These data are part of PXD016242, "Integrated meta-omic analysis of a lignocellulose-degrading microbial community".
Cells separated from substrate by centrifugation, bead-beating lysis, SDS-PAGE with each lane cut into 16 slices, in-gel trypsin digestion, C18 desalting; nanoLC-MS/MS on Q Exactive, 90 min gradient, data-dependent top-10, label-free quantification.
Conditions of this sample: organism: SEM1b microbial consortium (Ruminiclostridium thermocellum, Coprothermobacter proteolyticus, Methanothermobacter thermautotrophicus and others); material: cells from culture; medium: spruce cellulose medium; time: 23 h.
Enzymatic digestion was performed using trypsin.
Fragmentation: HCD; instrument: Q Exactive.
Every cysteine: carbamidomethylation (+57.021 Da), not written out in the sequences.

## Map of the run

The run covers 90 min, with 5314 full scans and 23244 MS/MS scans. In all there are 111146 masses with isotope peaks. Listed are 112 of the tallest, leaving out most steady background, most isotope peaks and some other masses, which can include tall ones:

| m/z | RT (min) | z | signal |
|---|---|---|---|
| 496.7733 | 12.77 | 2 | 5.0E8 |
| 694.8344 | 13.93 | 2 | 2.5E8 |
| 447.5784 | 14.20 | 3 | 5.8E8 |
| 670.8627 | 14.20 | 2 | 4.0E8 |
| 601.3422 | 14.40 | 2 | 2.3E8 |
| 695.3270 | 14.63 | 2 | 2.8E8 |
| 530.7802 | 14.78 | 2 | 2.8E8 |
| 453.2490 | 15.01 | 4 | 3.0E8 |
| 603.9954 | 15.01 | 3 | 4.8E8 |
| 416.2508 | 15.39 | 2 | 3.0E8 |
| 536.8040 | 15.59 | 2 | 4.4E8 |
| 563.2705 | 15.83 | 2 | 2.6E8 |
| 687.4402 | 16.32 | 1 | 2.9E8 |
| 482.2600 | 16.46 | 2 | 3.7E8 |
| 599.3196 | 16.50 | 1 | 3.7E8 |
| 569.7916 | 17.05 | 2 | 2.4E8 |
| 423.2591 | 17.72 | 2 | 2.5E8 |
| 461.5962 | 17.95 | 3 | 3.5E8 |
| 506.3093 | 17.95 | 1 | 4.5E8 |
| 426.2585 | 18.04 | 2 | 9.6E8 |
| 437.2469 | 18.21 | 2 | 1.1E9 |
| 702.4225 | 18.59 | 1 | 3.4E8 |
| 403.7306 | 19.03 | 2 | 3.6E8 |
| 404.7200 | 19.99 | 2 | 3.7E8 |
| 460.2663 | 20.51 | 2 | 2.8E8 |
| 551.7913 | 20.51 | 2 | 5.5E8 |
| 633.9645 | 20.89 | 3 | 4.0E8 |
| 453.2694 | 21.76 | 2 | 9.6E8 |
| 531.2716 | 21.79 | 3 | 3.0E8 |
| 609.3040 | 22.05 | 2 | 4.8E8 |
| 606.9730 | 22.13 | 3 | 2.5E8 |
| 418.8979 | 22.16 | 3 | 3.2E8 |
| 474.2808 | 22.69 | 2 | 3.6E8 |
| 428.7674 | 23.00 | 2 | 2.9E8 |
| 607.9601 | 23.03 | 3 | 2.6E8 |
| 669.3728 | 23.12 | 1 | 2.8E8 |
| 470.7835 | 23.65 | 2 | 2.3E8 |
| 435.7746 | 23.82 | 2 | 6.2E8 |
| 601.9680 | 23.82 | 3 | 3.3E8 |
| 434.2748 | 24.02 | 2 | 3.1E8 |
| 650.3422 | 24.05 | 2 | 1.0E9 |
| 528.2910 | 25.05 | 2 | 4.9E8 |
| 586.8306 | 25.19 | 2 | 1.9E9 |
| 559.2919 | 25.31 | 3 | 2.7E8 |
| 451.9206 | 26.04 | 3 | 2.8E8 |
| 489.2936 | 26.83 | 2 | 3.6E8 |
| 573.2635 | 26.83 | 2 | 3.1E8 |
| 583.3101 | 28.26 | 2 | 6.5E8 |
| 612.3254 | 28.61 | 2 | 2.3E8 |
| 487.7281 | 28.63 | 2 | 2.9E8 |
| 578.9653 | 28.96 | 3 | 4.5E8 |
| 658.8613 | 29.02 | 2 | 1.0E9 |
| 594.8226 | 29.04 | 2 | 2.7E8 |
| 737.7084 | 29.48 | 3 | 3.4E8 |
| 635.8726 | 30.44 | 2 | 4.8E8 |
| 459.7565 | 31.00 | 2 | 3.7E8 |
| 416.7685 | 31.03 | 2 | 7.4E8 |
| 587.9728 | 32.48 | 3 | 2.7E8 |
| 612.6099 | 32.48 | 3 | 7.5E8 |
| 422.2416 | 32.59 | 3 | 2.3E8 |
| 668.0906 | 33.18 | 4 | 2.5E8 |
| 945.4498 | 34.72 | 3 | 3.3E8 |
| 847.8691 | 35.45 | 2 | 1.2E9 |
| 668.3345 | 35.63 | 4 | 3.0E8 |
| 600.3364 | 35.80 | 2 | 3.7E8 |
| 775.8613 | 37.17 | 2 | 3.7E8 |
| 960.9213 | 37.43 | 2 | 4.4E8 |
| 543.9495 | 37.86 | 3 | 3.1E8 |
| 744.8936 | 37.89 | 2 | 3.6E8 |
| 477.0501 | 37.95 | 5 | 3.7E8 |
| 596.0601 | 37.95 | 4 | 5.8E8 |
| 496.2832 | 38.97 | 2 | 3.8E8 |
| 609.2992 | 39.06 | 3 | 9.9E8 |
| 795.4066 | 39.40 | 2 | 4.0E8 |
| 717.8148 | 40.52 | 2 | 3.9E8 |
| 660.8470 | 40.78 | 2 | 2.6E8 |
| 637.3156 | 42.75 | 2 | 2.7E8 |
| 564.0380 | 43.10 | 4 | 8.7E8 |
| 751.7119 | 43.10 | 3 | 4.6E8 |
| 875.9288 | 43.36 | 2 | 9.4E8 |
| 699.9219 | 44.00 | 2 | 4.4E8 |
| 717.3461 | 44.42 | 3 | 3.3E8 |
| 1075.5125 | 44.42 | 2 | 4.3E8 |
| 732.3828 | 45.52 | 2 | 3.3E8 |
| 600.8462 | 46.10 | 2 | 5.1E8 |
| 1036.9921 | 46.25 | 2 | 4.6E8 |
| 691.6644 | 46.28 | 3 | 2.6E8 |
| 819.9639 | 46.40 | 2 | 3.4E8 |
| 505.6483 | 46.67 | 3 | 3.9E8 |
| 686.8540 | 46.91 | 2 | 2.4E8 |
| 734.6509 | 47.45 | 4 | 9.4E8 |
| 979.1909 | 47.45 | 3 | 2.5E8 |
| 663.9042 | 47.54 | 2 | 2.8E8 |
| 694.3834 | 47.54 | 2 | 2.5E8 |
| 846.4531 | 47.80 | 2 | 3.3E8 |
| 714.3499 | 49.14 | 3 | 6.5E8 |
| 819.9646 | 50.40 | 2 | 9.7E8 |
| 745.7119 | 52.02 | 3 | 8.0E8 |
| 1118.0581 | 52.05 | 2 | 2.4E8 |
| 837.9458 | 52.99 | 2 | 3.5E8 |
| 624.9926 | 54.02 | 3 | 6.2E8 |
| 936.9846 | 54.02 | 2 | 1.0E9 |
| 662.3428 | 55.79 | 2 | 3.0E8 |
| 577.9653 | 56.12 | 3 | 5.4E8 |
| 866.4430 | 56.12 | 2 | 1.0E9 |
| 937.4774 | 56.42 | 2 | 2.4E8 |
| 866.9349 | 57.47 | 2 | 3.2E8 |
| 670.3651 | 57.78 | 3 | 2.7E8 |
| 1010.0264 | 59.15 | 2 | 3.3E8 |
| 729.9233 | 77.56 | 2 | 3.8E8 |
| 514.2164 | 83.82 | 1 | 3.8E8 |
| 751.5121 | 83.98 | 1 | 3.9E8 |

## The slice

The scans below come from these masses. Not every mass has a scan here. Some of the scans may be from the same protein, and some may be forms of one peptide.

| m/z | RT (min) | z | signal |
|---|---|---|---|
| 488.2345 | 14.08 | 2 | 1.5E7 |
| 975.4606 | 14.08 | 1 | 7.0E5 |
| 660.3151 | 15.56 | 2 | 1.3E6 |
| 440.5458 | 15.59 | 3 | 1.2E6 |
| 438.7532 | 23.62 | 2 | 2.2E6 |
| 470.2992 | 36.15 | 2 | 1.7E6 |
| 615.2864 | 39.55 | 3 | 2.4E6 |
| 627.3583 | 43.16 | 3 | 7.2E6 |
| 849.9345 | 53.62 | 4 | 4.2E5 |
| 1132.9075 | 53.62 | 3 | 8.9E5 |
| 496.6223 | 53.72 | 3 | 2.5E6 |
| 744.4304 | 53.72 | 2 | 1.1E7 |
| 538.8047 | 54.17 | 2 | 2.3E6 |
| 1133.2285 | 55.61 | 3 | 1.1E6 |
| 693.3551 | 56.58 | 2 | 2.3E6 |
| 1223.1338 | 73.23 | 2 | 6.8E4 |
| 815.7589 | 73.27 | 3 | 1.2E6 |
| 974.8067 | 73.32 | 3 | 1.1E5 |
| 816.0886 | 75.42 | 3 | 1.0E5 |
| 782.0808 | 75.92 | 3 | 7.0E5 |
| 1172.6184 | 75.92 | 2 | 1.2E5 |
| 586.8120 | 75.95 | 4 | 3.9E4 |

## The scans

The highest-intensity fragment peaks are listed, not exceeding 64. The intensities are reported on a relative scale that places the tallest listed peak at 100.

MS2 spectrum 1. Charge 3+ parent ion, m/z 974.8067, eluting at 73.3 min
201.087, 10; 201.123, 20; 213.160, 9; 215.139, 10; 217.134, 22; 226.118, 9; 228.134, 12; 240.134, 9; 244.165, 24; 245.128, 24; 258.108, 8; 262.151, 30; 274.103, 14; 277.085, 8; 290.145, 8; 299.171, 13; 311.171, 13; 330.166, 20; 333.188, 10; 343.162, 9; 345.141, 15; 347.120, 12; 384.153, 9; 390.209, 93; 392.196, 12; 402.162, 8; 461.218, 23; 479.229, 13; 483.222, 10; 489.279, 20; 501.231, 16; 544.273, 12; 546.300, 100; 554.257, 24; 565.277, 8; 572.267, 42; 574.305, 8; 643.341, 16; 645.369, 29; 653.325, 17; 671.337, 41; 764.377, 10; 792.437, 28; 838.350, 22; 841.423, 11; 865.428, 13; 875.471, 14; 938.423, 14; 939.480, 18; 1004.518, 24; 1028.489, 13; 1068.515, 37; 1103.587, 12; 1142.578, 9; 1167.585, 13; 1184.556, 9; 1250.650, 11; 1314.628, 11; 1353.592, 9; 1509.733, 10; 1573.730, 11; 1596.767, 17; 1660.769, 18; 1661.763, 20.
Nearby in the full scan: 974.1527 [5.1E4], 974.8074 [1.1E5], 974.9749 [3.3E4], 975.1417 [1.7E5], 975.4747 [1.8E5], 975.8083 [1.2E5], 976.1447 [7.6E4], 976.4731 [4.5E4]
Peaks accounted for:
262.151: y2 +SR
333.188: y3 +A
390.209: y4 +G
489.279: y5 +V
546.300: y6 +G
645.369: y7 +V
792.437: y8 +F
939.480: y9 +M[+15.9949]
1068.515: y10 +E
1167.585: y11 +V
1573.730: y15
1660.769: y16 +S
572.267: b7
671.337: b8 +V
875.471: y9-CH4SO
1004.518: y10-CH4SO
1103.587: y11-CH4SO
1250.650: y12-CH4SO
1509.733: y15-CH4SO
1596.767: y16-CH4SO
240.134: b3-H2O
554.257: b7-H2O
653.325: b8-H2O
544.273: a7
643.341: a8
201.087: internal-EA
201.123: internal-SI
217.134: internal-PF-CO
228.134: internal-AGV
245.128: internal-PF
258.108: internal-GEA
274.103: internal-SGE
277.085: internal-EM[+15.9949]
345.141: internal-SGEA
347.120: internal-SGSD
392.196: internal-PFF
479.229: internal-PFFS
1661.763: y16 isotope
Proposed sequence: AVSGEAGVPFFSISGSDFVEM[+15.9949]FVGVGASR
Assignment confidence: strong
Other possibilities: AVSGEGAVPFFSISGSDFVEM[+15.9949]FVGVGASR (very weak)
The order of two neighbouring residues is in doubt.
Source protein: ATP-dependent zinc metalloprotease FtsH (ftsH, A3DHM6, Acetivibrio thermocellus)

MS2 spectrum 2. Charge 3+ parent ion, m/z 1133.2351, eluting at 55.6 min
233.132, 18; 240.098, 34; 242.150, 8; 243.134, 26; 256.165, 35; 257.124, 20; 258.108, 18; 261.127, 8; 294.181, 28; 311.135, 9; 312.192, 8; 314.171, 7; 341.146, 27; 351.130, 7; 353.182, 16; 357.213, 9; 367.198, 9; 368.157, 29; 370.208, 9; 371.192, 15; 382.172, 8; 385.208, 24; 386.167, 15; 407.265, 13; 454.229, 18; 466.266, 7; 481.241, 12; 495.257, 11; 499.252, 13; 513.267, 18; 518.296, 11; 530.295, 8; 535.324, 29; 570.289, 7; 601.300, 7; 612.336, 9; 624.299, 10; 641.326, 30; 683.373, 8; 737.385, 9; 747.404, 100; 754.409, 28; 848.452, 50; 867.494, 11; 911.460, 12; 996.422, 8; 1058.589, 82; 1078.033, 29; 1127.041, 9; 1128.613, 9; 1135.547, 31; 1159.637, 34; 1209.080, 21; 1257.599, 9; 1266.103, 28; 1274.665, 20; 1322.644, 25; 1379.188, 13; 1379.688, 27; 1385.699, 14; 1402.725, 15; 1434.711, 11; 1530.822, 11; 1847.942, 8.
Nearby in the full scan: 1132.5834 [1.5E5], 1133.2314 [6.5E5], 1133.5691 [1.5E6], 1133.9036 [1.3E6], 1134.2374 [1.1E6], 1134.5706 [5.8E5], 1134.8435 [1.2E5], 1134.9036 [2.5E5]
Peaks accounted for:
294.181: y2 +FK
407.265: y3 +L
535.324: y4 +Q
747.404: y6 +PD
848.452: y7 +T
1058.589: y9 +PI
1159.637: y10 +T
1274.665: y11 +D
1402.725: y12 +Q
1530.822: y13 +K
1847.942: y16 +STE
1078.033: y19++ +GSY
1135.547: y20++ +N[+0.9840]
1209.080: y21++ +F
1266.103: y22++ +N
1322.644: y23++ +L
1379.188: y24++ +L
256.165: b3 +AAI
385.208: b4 +E
513.267: b5 +Q
641.326: b6 +Q
754.409: b7 +L
867.494: b8 +L
1128.613: b10 +NF
518.296: y4-NH3
1385.699: y12-NH3
1127.041: y20-NH3++
1257.599: y22-NH3++
1434.711: y25-NH3++
367.198: b4-H2O
495.257: b5-H2O
624.299: b6-NH3
737.385: b7-NH3
357.213: a4
240.098: internal-EQ-H2O
242.150: internal-QL
243.134: internal-IE
257.124: internal-QQ
258.108: internal-EQ
312.192: internal-TPI
314.171: internal-AIE
341.146: internal-PDQ
353.182: internal-IEQ-H2O
368.157: internal-EQQ-H2O
370.208: internal-QQL
371.192: internal-IEQ
386.167: internal-EQQ
454.229: internal-PDQL
499.252: internal-IEQQ
601.300: internal-PDQLF
1379.688: y24++ isotope
Proposed sequence: AAIEQQLLNFN[+0.9840]GSYSTEKQDTPITPDQLFK
Assignment confidence: very strong
Source protein: Transcription termination/antitermination protein NusA (nusA, A3DE47, Acetivibrio thermocellus)

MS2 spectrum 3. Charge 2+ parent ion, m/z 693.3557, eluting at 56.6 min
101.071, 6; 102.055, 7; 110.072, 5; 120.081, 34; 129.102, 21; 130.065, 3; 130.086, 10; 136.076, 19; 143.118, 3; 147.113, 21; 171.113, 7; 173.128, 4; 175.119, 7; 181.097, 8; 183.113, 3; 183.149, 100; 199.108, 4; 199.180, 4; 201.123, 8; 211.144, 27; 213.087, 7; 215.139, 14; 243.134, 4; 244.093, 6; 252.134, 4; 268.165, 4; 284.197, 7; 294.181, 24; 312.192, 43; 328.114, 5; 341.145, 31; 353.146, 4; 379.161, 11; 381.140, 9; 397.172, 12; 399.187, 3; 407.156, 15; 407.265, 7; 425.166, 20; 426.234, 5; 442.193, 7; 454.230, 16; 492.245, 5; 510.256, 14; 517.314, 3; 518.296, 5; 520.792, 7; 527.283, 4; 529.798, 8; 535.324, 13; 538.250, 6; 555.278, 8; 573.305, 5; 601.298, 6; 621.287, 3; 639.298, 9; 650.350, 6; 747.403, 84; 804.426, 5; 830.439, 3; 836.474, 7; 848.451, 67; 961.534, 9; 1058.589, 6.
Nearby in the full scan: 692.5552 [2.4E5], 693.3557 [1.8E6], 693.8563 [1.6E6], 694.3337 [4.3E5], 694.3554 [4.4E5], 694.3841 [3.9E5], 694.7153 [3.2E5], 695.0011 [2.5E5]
Against scan 2, this peptide measures about 2011.99 Da lighter. Shared peaks include that scan's y2, y3, y4, y6, y7 and y9.
Peaks accounted for:
147.113: y1 +K
294.181: y2 +F
407.265: y3 +L
535.324: y4 +Q
650.350: y5 +D
747.403: y6 +P
848.451: y7 +T
961.534: y8 +I
1058.589: y9 +P
529.798: y9++
328.114: b3 +[-17.0265]-QDT
425.166: b4 +P
538.250: b5 +I
639.298: b6 +T
129.102: y1-H2O
130.086: y1-NH3
517.314: y4-H2O
518.296: y4-NH3
830.439: y7-H2O
520.792: y9-H2O++
407.156: b4-H2O
621.287: b6-H2O
397.172: a4
510.256: a5
171.113: internal-TP-CO
181.097: internal-TP-H2O
183.149: internal-PI-CO
199.108: internal-TP
211.144: internal-PI
213.087: internal-PD
215.139: internal-IT
244.093: internal-DQ
312.192: internal-TPI
341.145: internal-PDQ
442.193: internal-TPDQ
454.230: internal-PDQL
601.298: internal-PDQLF
101.071: imm(Q)
120.081: imm(F)
Proposed sequence: [-17.0265]-QDTPITPDQLFK
Assignment confidence: very strong
Source protein: Transcription termination/antitermination protein NusA (nusA, A3DE47, Acetivibrio thermocellus)

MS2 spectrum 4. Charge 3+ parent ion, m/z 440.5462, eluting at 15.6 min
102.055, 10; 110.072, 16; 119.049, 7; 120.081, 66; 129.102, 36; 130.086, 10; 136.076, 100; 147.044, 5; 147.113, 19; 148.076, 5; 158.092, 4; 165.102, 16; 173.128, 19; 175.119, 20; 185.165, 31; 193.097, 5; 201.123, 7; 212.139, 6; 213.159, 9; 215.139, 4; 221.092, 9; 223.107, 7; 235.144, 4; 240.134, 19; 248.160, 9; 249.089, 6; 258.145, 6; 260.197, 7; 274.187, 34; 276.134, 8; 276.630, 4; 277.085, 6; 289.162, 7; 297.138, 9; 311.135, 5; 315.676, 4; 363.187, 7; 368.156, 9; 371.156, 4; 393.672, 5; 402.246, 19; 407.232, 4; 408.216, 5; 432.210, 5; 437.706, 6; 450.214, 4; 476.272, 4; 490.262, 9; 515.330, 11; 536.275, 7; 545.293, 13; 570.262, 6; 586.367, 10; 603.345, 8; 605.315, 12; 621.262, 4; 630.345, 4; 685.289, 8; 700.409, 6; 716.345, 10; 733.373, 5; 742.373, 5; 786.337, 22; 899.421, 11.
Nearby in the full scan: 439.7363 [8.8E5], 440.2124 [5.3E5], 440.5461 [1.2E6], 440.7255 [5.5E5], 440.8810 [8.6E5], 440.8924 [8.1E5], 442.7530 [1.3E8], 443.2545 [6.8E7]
Peaks accounted for:
175.119: y1 +R
570.262: y4 +EHE
685.289: y5 +D
786.337: y6 +T
393.672: y6++
899.421: y7 +I
450.214: y7++
221.092: b2 +YG
158.092: y1-NH3
276.630: y4-H2O++
193.097: a2
240.134: internal-GTV-H2O
258.145: internal-GTV
102.055: imm(E)
110.072: imm(H)
136.076: imm(Y)
Proposed sequence: YGTVITDEHER
Assignment confidence: very strong
Source protein: Putative glucose-1-phosphate adenylyltransferase (COPRO5265_1136, B5Y9J8, Coprothermobacter proteolyticus)

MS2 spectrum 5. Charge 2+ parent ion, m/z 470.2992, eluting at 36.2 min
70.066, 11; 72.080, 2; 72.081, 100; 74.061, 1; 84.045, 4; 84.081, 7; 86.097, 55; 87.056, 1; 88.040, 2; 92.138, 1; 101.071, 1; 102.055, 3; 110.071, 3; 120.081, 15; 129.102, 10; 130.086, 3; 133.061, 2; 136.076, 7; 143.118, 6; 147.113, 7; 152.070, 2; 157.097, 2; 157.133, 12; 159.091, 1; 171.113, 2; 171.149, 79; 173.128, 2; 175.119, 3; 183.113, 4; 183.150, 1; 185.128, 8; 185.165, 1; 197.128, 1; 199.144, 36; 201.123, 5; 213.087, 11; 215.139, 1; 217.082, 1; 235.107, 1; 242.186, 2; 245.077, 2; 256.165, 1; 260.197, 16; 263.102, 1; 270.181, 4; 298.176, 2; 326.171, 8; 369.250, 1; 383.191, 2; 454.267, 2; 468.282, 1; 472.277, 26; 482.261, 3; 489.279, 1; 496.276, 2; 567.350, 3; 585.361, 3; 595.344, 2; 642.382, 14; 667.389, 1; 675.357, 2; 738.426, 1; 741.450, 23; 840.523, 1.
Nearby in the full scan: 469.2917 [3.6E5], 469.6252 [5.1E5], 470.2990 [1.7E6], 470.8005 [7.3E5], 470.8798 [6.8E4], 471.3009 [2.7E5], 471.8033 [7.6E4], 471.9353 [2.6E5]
Peaks accounted for:
147.113: y1 +K
260.197: y2 +I
472.277: y4 +PD
585.361: y5 +L
642.382: y6 +G
741.450: y7 +V
840.523: y8 +V
199.144: b2 +VV
129.102: y1-H2O
130.086: y1-NH3
242.186: y2-H2O
454.267: y4-H2O
567.350: y5-H2O
171.149: a2
143.118: internal-GL-CO
157.097: internal-VG
171.113: internal-GL
213.087: internal-PD
256.165: internal-VVG
270.181: internal-VGL
326.171: internal-LPD
369.250: internal-VVGL
383.191: internal-GLPD
70.066: imm(P)
72.081: imm(V)
84.081: imm(K-NH3)
86.097: imm(L/I)
88.040: imm(D)
Proposed sequence: VVVGLPDIK
Assignment confidence: very strong
Source protein: ATP-dependent zinc metalloprotease FtsH (ftsH, A3DHM6, Acetivibrio thermocellus)

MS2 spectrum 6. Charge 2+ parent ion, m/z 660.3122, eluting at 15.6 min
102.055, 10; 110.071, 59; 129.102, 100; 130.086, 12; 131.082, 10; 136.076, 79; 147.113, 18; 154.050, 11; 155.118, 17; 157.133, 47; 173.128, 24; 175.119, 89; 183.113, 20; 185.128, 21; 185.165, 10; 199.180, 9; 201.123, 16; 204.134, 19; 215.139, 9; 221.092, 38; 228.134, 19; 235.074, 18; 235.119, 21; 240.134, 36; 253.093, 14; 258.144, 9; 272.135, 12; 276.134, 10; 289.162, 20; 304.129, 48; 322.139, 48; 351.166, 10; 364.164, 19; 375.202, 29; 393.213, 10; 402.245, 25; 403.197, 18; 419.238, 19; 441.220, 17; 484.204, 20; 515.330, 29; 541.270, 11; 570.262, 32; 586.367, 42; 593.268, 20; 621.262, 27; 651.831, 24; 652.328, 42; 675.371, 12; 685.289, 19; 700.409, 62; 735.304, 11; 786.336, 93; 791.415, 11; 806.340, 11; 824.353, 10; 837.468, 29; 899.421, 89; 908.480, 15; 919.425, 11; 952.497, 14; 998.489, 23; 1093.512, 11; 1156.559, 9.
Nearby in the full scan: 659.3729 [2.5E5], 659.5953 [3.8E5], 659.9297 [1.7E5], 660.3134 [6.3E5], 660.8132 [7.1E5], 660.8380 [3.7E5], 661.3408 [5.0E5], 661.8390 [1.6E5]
The same neutral mass as scan 4, in a different charge state and at about the same time. The peaks in common include that scan's b2, y1, y4, y5, y6 and y7.
Peaks accounted for:
175.119: y1 +R
441.220: y3 +HE
570.262: y4 +E
685.289: y5 +D
786.336: y6 +T
899.421: y7 +I
998.489: y8 +V
1156.559: y10 +GT
221.092: b2 +YG
322.139: b3 +T
541.270: y9-H2O++
304.129: b3-H2O
403.197: b4-H2O
240.134: internal-GTV-H2O
258.144: internal-GTV
102.055: imm(E)
110.071: imm(H)
136.076: imm(Y)
Proposed sequence: YGTVITDEHER
Assignment confidence: strong
Source protein: Putative glucose-1-phosphate adenylyltransferase (COPRO5265_1136, B5Y9J8, Coprothermobacter proteolyticus)

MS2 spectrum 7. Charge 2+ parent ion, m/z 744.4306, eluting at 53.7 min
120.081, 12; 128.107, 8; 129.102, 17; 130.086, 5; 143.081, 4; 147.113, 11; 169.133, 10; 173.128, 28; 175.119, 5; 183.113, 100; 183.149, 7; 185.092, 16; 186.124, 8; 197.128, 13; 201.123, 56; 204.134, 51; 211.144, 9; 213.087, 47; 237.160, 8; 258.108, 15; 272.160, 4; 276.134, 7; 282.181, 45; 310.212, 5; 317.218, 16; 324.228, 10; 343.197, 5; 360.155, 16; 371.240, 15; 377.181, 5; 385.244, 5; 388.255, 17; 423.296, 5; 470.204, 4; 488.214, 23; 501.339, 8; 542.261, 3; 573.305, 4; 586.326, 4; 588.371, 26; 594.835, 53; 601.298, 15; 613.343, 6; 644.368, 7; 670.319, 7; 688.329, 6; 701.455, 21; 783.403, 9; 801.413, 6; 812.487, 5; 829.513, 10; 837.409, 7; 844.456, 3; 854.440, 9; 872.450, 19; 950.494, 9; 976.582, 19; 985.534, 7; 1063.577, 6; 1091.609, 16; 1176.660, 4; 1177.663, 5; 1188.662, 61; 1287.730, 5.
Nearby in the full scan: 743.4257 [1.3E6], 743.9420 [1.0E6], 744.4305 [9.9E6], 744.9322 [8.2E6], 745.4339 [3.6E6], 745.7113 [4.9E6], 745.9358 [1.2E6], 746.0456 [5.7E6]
Peaks accounted for:
147.113: y1 +K
204.134: y2 +G
317.218: y3 +I
388.255: y4 +A
501.339: y5 +L
588.371: y6 +S
701.455: y7 +L
829.513: y8 +Q
976.582: y9 +F
1091.609: y10 +D
1188.662: y11 +P
594.835: y11++
1287.730: y12 +V
644.368: y12++
201.123: b2 +VT
129.102: y1-H2O
130.086: y1-NH3
186.124: y2-H2O
812.487: y8-NH3
586.326: y11-NH3++
183.113: b2-H2O
282.181: b3-H2O
173.128: a2
169.133: internal-VP-CO
185.092: internal-PD-CO
197.128: internal-VP
213.087: internal-PD
272.160: internal-SLA
276.134: internal-FQ
360.155: internal-PDF
385.244: internal-LSLA
488.214: internal-PDFQ
601.298: internal-PDFQL
688.329: internal-PDFQLS
120.081: imm(F)
Proposed sequence: VTVPDFQLSLAIGK
Assignment confidence: very strong
Source protein: Transcription termination/antitermination protein NusA (nusA, A3DE47, Acetivibrio thermocellus)

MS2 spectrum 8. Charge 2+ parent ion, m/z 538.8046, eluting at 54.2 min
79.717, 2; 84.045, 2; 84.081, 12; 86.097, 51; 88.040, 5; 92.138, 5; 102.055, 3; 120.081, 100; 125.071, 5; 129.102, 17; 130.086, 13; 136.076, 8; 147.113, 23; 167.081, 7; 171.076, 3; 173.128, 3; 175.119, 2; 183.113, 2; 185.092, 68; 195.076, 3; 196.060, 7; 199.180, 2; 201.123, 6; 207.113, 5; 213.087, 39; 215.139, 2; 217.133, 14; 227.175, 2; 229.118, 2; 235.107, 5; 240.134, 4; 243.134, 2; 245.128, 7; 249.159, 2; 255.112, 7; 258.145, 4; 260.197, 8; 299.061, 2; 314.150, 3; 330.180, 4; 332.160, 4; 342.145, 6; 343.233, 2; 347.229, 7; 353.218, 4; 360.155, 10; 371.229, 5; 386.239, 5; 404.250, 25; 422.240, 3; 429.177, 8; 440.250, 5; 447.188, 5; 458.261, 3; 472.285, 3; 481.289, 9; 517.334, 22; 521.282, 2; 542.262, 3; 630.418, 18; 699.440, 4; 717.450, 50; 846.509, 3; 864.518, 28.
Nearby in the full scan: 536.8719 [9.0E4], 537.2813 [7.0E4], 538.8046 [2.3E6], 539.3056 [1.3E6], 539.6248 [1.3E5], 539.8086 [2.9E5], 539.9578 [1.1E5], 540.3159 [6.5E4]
Peaks accounted for:
147.113: y1 +K
260.197: y2 +I
347.229: y3 +S
404.250: y4 +G
517.334: y5 +L
630.418: y6 +L
717.450: y7 +S
864.518: y8 +F
481.289: y9++ +P
213.087: b2 +DP
360.155: b3 +F
447.188: b4 +S
129.102: y1-H2O
130.086: y1-NH3
386.239: y4-H2O
699.440: y7-H2O
846.509: y8-H2O
472.285: y9-H2O++
195.076: b2-H2O
342.145: b3-H2O
429.177: b4-H2O
542.262: b5-H2O
88.040: a1
185.092: a2
332.160: a3
173.128: internal-SL-CO
183.113: internal-SL-H2O
199.180: internal-LL-CO
201.123: internal-SL
207.113: internal-FS-CO
217.133: internal-PF-CO
227.175: internal-LL
235.107: internal-FS
240.134: internal-LGS-H2O
245.128: internal-PF
258.145: internal-LGS
371.229: internal-SLLG
84.081: imm(K-NH3)
86.097: imm(L/I)
120.081: imm(F)
Proposed sequence: DPFSLLGSIK
Assignment confidence: very strong
Source protein: Histidinol dehydrogenase (hisD, L7VS10, Thermoclostridium stercorarium)

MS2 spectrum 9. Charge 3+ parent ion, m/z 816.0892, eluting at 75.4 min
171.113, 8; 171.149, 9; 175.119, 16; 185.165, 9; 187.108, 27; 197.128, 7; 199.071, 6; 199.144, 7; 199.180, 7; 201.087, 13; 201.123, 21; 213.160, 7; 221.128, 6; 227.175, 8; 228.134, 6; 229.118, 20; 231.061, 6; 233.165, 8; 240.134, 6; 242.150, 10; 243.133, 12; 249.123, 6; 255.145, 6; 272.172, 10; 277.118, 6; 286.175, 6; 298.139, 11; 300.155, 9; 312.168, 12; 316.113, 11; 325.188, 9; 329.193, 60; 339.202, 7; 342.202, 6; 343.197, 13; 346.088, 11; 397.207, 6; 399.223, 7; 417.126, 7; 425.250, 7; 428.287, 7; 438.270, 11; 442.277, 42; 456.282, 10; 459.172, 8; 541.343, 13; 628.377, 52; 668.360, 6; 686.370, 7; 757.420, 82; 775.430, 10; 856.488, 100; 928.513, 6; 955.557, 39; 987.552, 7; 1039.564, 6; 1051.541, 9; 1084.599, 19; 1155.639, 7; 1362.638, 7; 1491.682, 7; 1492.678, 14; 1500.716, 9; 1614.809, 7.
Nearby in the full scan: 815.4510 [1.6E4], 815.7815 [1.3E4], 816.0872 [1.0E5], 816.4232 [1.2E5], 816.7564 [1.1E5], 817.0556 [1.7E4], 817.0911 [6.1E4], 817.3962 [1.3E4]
Peaks accounted for:
175.119: y1 +R
272.172: y2 +P
329.193: y3 +G
442.277: y4 +I
541.343: y5 +V
628.377: y6 +S
757.420: y7 +E
856.488: y8 +V
955.557: y9 +V
1084.599: y10 +E
1155.639: y11 +A
1500.716: y14 +DDD
187.108: b2 +SV
286.175: b3 +V
343.197: b4 +G
456.282: b5 +L
686.370: b7 +Q[+0.9840]T
1362.638: b13
1491.682: b14 +E
255.145: y2-NH3
312.168: y3-NH3
425.250: y4-NH3
325.188: b4-H2O
438.270: b5-H2O
668.360: b7-H2O
928.513: b9-H2O
428.287: a5
171.113: internal-GL
171.149: internal-VV-CO
185.165: internal-VI-CO
199.144: internal-VV
201.087: internal-AE
201.123: internal-ID-CO
213.160: internal-VI
221.128: internal-TF-CO
229.118: internal-ID
231.061: internal-DD
243.133: internal-LQ[+0.9840]
249.123: internal-TF
300.155: internal-GLQ[+0.9840]
316.113: internal-DAE
346.088: internal-DDD
399.223: internal-VGLQ[+0.9840]
417.126: internal-DDDA
459.172: internal-IDDD
Proposed sequence: SVVGLQ[+0.9840]TFIDDDAEVVESVIGPR
Assignment confidence: strong
Source protein: Putative glucose-1-phosphate adenylyltransferase (COPRO5265_1136, B5Y9J8, Coprothermobacter proteolyticus)

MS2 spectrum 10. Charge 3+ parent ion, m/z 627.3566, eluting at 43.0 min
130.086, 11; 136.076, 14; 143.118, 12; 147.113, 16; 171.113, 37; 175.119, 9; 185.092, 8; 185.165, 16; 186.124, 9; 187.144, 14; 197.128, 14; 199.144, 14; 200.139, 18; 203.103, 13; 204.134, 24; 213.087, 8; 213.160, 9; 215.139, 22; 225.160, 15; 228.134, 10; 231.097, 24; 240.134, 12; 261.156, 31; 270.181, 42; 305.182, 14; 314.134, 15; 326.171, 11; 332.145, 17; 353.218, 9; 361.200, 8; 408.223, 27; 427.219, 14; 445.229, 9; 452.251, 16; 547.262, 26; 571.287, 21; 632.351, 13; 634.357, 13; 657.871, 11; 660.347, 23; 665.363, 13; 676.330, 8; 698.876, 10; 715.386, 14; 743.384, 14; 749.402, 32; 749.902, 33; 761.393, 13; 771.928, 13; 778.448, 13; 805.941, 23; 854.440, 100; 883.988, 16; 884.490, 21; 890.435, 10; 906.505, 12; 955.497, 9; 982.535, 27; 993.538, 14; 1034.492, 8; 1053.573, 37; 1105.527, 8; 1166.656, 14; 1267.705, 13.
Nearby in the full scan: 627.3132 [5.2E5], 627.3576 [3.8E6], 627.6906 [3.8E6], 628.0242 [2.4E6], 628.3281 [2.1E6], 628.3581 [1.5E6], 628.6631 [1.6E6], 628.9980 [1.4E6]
Peaks accounted for:
147.113: y1 +K
204.134: y2 +G
261.156: y3 +G
408.223: y4 +F
571.287: y5 +Y
854.440: y8 +PSV
982.535: y9 +K
1053.573: y10 +A
1166.656: y11 +L
1267.705: y12 +T
634.357: y12++
698.876: y13++ +E
749.402: y14++ +T
805.941: y15++ +L
883.988: y17++ +GV
171.113: b2 +LG
270.181: b3 +V
130.086: y1-NH3
186.124: y2-H2O
143.118: a2
185.092: internal-PS
185.165: internal-VL-CO
187.144: internal-LT-CO
197.128: internal-LT-H2O
200.139: internal-AK
203.103: internal-TE-CO
213.087: internal-TE-H2O
213.160: internal-VL
215.139: internal-LT
231.097: internal-TE
314.134: internal-TET-H2O
332.145: internal-TET
445.229: internal-LTET
136.076: imm(Y)
749.902: y14++ isotope
884.490: y17++ isotope
Proposed sequence: LGVLTETLAKPSVYFGGK
Assignment confidence: very strong
Source protein: Putative glucose-1-phosphate adenylyltransferase (COPRO5265_1136, B5Y9J8, Coprothermobacter proteolyticus)

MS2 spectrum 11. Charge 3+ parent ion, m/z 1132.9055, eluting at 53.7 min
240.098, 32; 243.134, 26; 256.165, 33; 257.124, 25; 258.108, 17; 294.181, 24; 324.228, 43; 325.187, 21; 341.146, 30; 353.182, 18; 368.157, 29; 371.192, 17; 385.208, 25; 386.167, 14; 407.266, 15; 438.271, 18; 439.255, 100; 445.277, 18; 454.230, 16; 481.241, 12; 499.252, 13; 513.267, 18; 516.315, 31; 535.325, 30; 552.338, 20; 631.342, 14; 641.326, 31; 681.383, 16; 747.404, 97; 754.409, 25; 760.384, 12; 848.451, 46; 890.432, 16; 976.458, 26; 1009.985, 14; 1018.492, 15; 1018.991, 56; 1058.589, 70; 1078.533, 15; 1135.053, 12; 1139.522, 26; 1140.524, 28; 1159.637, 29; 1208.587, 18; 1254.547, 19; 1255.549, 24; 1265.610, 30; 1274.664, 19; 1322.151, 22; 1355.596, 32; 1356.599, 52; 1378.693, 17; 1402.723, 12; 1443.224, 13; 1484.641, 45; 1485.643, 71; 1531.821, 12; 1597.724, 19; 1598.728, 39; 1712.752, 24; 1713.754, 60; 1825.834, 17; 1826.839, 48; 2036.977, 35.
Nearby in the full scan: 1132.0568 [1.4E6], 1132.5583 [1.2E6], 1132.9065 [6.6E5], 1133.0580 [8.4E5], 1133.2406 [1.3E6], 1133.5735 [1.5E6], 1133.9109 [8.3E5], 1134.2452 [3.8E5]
Compared with scan 2, this peptide measures about 0.99 Da lighter. The peaks in common include that scan's y3, y4, y6, y7, y9, y10, y11 and y12. Moved by the same mass, divided by the ion's charge: that scan's y20++ to 1135.053, y21++ to 1208.587, y22++ to 1265.610, y23++ to 1322.151, y24++ to 1378.693.
Peaks accounted for:
294.181: y2 +FK
407.266: y3 +L
535.325: y4 +Q
747.404: y6 +PD
848.451: y7 +T
1058.589: y9 +PI
1159.637: y10 +T
1274.664: y11 +D
1402.723: y12 +Q
1135.053: y20++
1208.587: y21++ +F
1265.610: y22++ +N
1322.151: y23++ +L
1378.693: y24++ +L
256.165: b3 +AAI
385.208: b4 +E
513.267: b5 +Q
641.326: b6 +Q
754.409: b7 +L
341.146: internal-PDQ
353.182: internal-IEQ-H2O
368.157: internal-EQQ-H2O
371.192: internal-IEQ
386.167: internal-EQQ
454.230: internal-PDQL
499.252: internal-IEQQ
Proposed sequence: AAIEQQLLNFNGSYSTEKQDTPITPDQLFK
Assignment confidence: very strong
Source protein: Transcription termination/antitermination protein NusA (nusA, A3DE47, Acetivibrio thermocellus)

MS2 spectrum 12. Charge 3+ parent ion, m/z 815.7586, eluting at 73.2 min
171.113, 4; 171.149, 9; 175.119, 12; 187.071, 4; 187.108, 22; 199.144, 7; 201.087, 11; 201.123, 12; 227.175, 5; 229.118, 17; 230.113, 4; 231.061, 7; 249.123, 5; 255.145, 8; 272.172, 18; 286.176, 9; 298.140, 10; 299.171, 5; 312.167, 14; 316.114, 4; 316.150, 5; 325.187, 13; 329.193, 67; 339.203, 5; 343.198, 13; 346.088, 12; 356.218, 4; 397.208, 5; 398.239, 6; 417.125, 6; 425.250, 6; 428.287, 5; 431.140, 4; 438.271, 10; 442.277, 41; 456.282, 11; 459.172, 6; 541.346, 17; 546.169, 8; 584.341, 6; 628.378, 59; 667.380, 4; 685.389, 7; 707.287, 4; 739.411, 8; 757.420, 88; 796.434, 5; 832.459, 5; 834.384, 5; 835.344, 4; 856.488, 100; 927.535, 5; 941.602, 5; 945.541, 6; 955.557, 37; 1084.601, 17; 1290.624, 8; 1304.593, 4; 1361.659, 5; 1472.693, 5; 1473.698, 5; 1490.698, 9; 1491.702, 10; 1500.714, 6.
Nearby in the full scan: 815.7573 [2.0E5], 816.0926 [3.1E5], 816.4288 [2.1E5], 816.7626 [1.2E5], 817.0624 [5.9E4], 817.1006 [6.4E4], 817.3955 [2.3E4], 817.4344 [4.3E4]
Relative to scan 9, the neutral mass is about 0.99 Da lighter. Shared peaks include scan 9's y4, y5, y6, y7, y8, y9, y10 and y14. Moved by the same mass: that scan's b7 to 685.389, b13 to 1361.659, b14 to 1490.698.
Peaks accounted for:
175.119: y1 +R
272.172: y2 +P
329.193: y3 +G
442.277: y4 +I
541.346: y5 +V
628.378: y6 +S
757.420: y7 +E
856.488: y8 +V
955.557: y9 +V
1084.601: y10 +E
1500.714: y14
187.108: b2 +SV
286.176: b3 +V
343.198: b4 +G
456.282: b5 +L
584.341: b6 +Q
685.389: b7 +T
832.459: b8 +F
945.541: b9 +I
1290.624: b12 +DDD
1361.659: b13 +A
1490.698: b14 +E
255.145: y2-NH3
312.167: y3-NH3
425.250: y4-NH3
739.411: y7-H2O
325.187: b4-H2O
438.271: b5-H2O
667.380: b7-H2O
927.535: b9-H2O
1472.693: b14-H2O
428.287: a5
171.113: internal-GL
171.149: internal-VV-CO
187.071: internal-DA
199.144: internal-VV
201.087: internal-AE
201.123: internal-ID-CO
229.118: internal-ID
230.113: internal-QT
231.061: internal-DD
249.123: internal-TF
298.140: internal-VES-H2O
299.171: internal-GLQ
316.114: internal-DAE
316.150: internal-VES
346.088: internal-DDD
398.239: internal-VGLQ
417.125: internal-DDDA
431.140: internal-DDAE
459.172: internal-IDDD
1473.698: b14-H2O isotope
1491.702: b14 isotope
Proposed sequence: SVVGLQTFIDDDAEVVESVIGPR
Assignment confidence: very strong
Source protein: Putative glucose-1-phosphate adenylyltransferase (COPRO5265_1136, B5Y9J8, Coprothermobacter proteolyticus)

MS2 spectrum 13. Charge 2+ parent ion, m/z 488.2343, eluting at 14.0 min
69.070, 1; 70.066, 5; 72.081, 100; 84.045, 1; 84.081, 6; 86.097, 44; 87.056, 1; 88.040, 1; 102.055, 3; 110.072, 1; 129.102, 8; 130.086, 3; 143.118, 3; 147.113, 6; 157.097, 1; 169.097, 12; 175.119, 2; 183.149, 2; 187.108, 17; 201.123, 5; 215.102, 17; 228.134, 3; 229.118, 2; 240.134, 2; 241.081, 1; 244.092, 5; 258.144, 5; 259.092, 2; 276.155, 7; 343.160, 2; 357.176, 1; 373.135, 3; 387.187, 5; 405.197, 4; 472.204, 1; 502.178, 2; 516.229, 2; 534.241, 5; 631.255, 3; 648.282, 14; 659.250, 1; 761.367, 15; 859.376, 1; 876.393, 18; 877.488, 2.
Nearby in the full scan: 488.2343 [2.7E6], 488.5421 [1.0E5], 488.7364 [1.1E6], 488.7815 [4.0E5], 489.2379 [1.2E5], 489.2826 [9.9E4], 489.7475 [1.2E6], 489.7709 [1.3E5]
Peaks accounted for:
147.113: y1 +K
276.155: y2 +E
405.197: y3 +E
534.241: y4 +E
648.282: y5 +N
761.367: y6 +I
876.393: y7 +D
215.102: b2 +VD
129.102: y1-H2O
130.086: y1-NH3
258.144: y2-H2O
387.187: y3-H2O
516.229: y4-H2O
631.255: y5-NH3
187.108: a2
201.123: internal-DI-CO
228.134: internal-IN
229.118: internal-DI
241.081: internal-EE-H2O
244.092: internal-NE
259.092: internal-EE
343.160: internal-DIN
357.176: internal-INE
373.135: internal-NEE
472.204: internal-DINE
502.178: internal-NEEE
72.081: imm(V)
84.045: imm(E-H2O)
84.081: imm(K-NH3)
86.097: imm(L/I)
87.056: imm(N)
88.040: imm(D)
102.055: imm(E)
Proposed sequence: VDINEEEK
Assignment confidence: very strong
Source protein: Transcription termination/antitermination protein NusA (nusA, A3DE47, Acetivibrio thermocellus)

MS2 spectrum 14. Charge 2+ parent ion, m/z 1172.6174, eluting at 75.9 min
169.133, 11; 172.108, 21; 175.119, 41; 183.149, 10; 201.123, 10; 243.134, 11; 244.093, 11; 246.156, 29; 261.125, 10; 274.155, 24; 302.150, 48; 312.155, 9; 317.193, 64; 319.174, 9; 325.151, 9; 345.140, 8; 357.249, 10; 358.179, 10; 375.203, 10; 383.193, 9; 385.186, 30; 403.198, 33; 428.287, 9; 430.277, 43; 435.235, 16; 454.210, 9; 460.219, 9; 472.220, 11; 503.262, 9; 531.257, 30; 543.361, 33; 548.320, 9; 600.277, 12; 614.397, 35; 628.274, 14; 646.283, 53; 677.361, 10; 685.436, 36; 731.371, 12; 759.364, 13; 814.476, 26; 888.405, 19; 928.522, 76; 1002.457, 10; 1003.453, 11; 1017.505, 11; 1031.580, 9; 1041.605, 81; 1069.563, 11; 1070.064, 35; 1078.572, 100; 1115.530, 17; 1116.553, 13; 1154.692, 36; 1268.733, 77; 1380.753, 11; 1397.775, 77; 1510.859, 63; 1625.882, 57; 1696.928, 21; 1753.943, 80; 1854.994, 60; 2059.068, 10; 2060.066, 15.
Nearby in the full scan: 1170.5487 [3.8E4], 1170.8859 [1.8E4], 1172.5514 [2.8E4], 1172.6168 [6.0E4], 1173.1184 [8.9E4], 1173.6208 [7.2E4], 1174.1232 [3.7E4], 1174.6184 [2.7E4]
Peaks accounted for:
175.119: y1 +R
246.156: y2 +A
317.193: y3 +A
430.277: y4 +L
543.361: y5 +L
614.397: y6 +A
685.436: y7 +A
814.476: y8 +E
928.522: y9 +N
1041.605: y10 +L
1154.692: y11 +L
1268.733: y12 +N
1397.775: y13 +E
1510.859: y14 +L
1625.882: y15 +D
1696.928: y16 +A
1753.943: y17 +G
1854.994: y18 +T
2059.068: y20 +GF
1078.572: y21++ +P
1380.753: y13-NH3
1069.563: y21-H2O++
1070.064: y21-NH3++
325.151: b4-H2O
472.220: b5-H2O
243.134: internal-LE
244.093: internal-EN
302.150: internal-PGF
345.140: internal-TGAD
403.198: internal-TPGF
460.219: internal-PGFTG
531.257: internal-PGFTGA
2060.066: y20 isotope
Proposed sequence: STPGFTGADLENLLNEAALLAAR
Assignment confidence: very strong
Source protein: ATP-dependent zinc metalloprotease FtsH (ftsH, A3DHM6, Acetivibrio thermocellus)

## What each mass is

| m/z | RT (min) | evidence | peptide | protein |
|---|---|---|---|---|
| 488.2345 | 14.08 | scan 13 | VDINEEEK | nusA |
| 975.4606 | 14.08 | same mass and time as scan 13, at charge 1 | VDINEEEK | nusA |
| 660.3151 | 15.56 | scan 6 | YGTVITDEHER | Putative glucose-1-phosphate adenylyltransferase (B5Y9J8) |
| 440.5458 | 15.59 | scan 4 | YGTVITDEHER | Putative glucose-1-phosphate adenylyltransferase (B5Y9J8) |
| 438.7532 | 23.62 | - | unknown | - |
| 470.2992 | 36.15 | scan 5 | VVVGLPDIK | ftsH |
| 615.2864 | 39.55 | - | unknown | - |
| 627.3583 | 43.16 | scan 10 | LGVLTETLAKPSVYFGGK | Putative glucose-1-phosphate adenylyltransferase (B5Y9J8) |
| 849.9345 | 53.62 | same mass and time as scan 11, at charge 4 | AAIEQQLLNFNGSYSTEKQDTPITPDQLFK | nusA |
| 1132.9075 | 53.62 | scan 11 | AAIEQQLLNFNGSYSTEKQDTPITPDQLFK | nusA |
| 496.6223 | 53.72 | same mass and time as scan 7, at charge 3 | VTVPDFQLSLAIGK | nusA |
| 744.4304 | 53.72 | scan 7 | VTVPDFQLSLAIGK | nusA |
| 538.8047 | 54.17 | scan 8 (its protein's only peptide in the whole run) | DPFSLLGSIK | hisD (rests on one peptide) |
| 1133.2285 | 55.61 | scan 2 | AAIEQQLLNFN[+0.9840]GSYSTEKQDTPITPDQLFK | nusA |
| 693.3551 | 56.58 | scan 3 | [-17.0265]-QDTPITPDQLFK | nusA |
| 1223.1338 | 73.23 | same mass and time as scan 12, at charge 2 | SVVGLQTFIDDDAEVVESVIGPR | Putative glucose-1-phosphate adenylyltransferase (B5Y9J8) |
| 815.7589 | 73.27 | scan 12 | SVVGLQTFIDDDAEVVESVIGPR | Putative glucose-1-phosphate adenylyltransferase (B5Y9J8) |
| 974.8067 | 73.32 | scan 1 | AVSGEAGVPFFSISGSDFVEM[+15.9949]FVGVGASR | ftsH |
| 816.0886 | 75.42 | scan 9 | SVVGLQ[+0.9840]TFIDDDAEVVESVIGPR | Putative glucose-1-phosphate adenylyltransferase (B5Y9J8) |
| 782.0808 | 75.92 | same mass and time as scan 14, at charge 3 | STPGFTGADLENLLNEAALLAAR | ftsH |
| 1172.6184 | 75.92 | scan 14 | STPGFTGADLENLLNEAALLAAR | ftsH |
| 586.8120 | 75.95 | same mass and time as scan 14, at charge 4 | STPGFTGADLENLLNEAALLAAR | ftsH |

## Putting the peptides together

- Scans 1, 5 and 14: 3 peptides of ATP-dependent zinc metalloprotease FtsH (ftsH, A3DHM6, Acetivibrio thermocellus). These scans cover residues 209-237, 322-330 and 357-379 of its 599 residues.
- Scans 2, 3, 7, 11 and 13: 4 peptides of Transcription termination/antitermination protein NusA (nusA, A3DE47, Acetivibrio thermocellus). These scans cover residues 295-302, 306-319 and 345-374 of its 404 residues.
- Scans 4, 6, 9, 10 and 12: 3 peptides of Putative glucose-1-phosphate adenylyltransferase (COPRO5265_1136, B5Y9J8, Coprothermobacter proteolyticus). These scans cover residues 16-33, 156-166 and 303-325 of its 410 residues.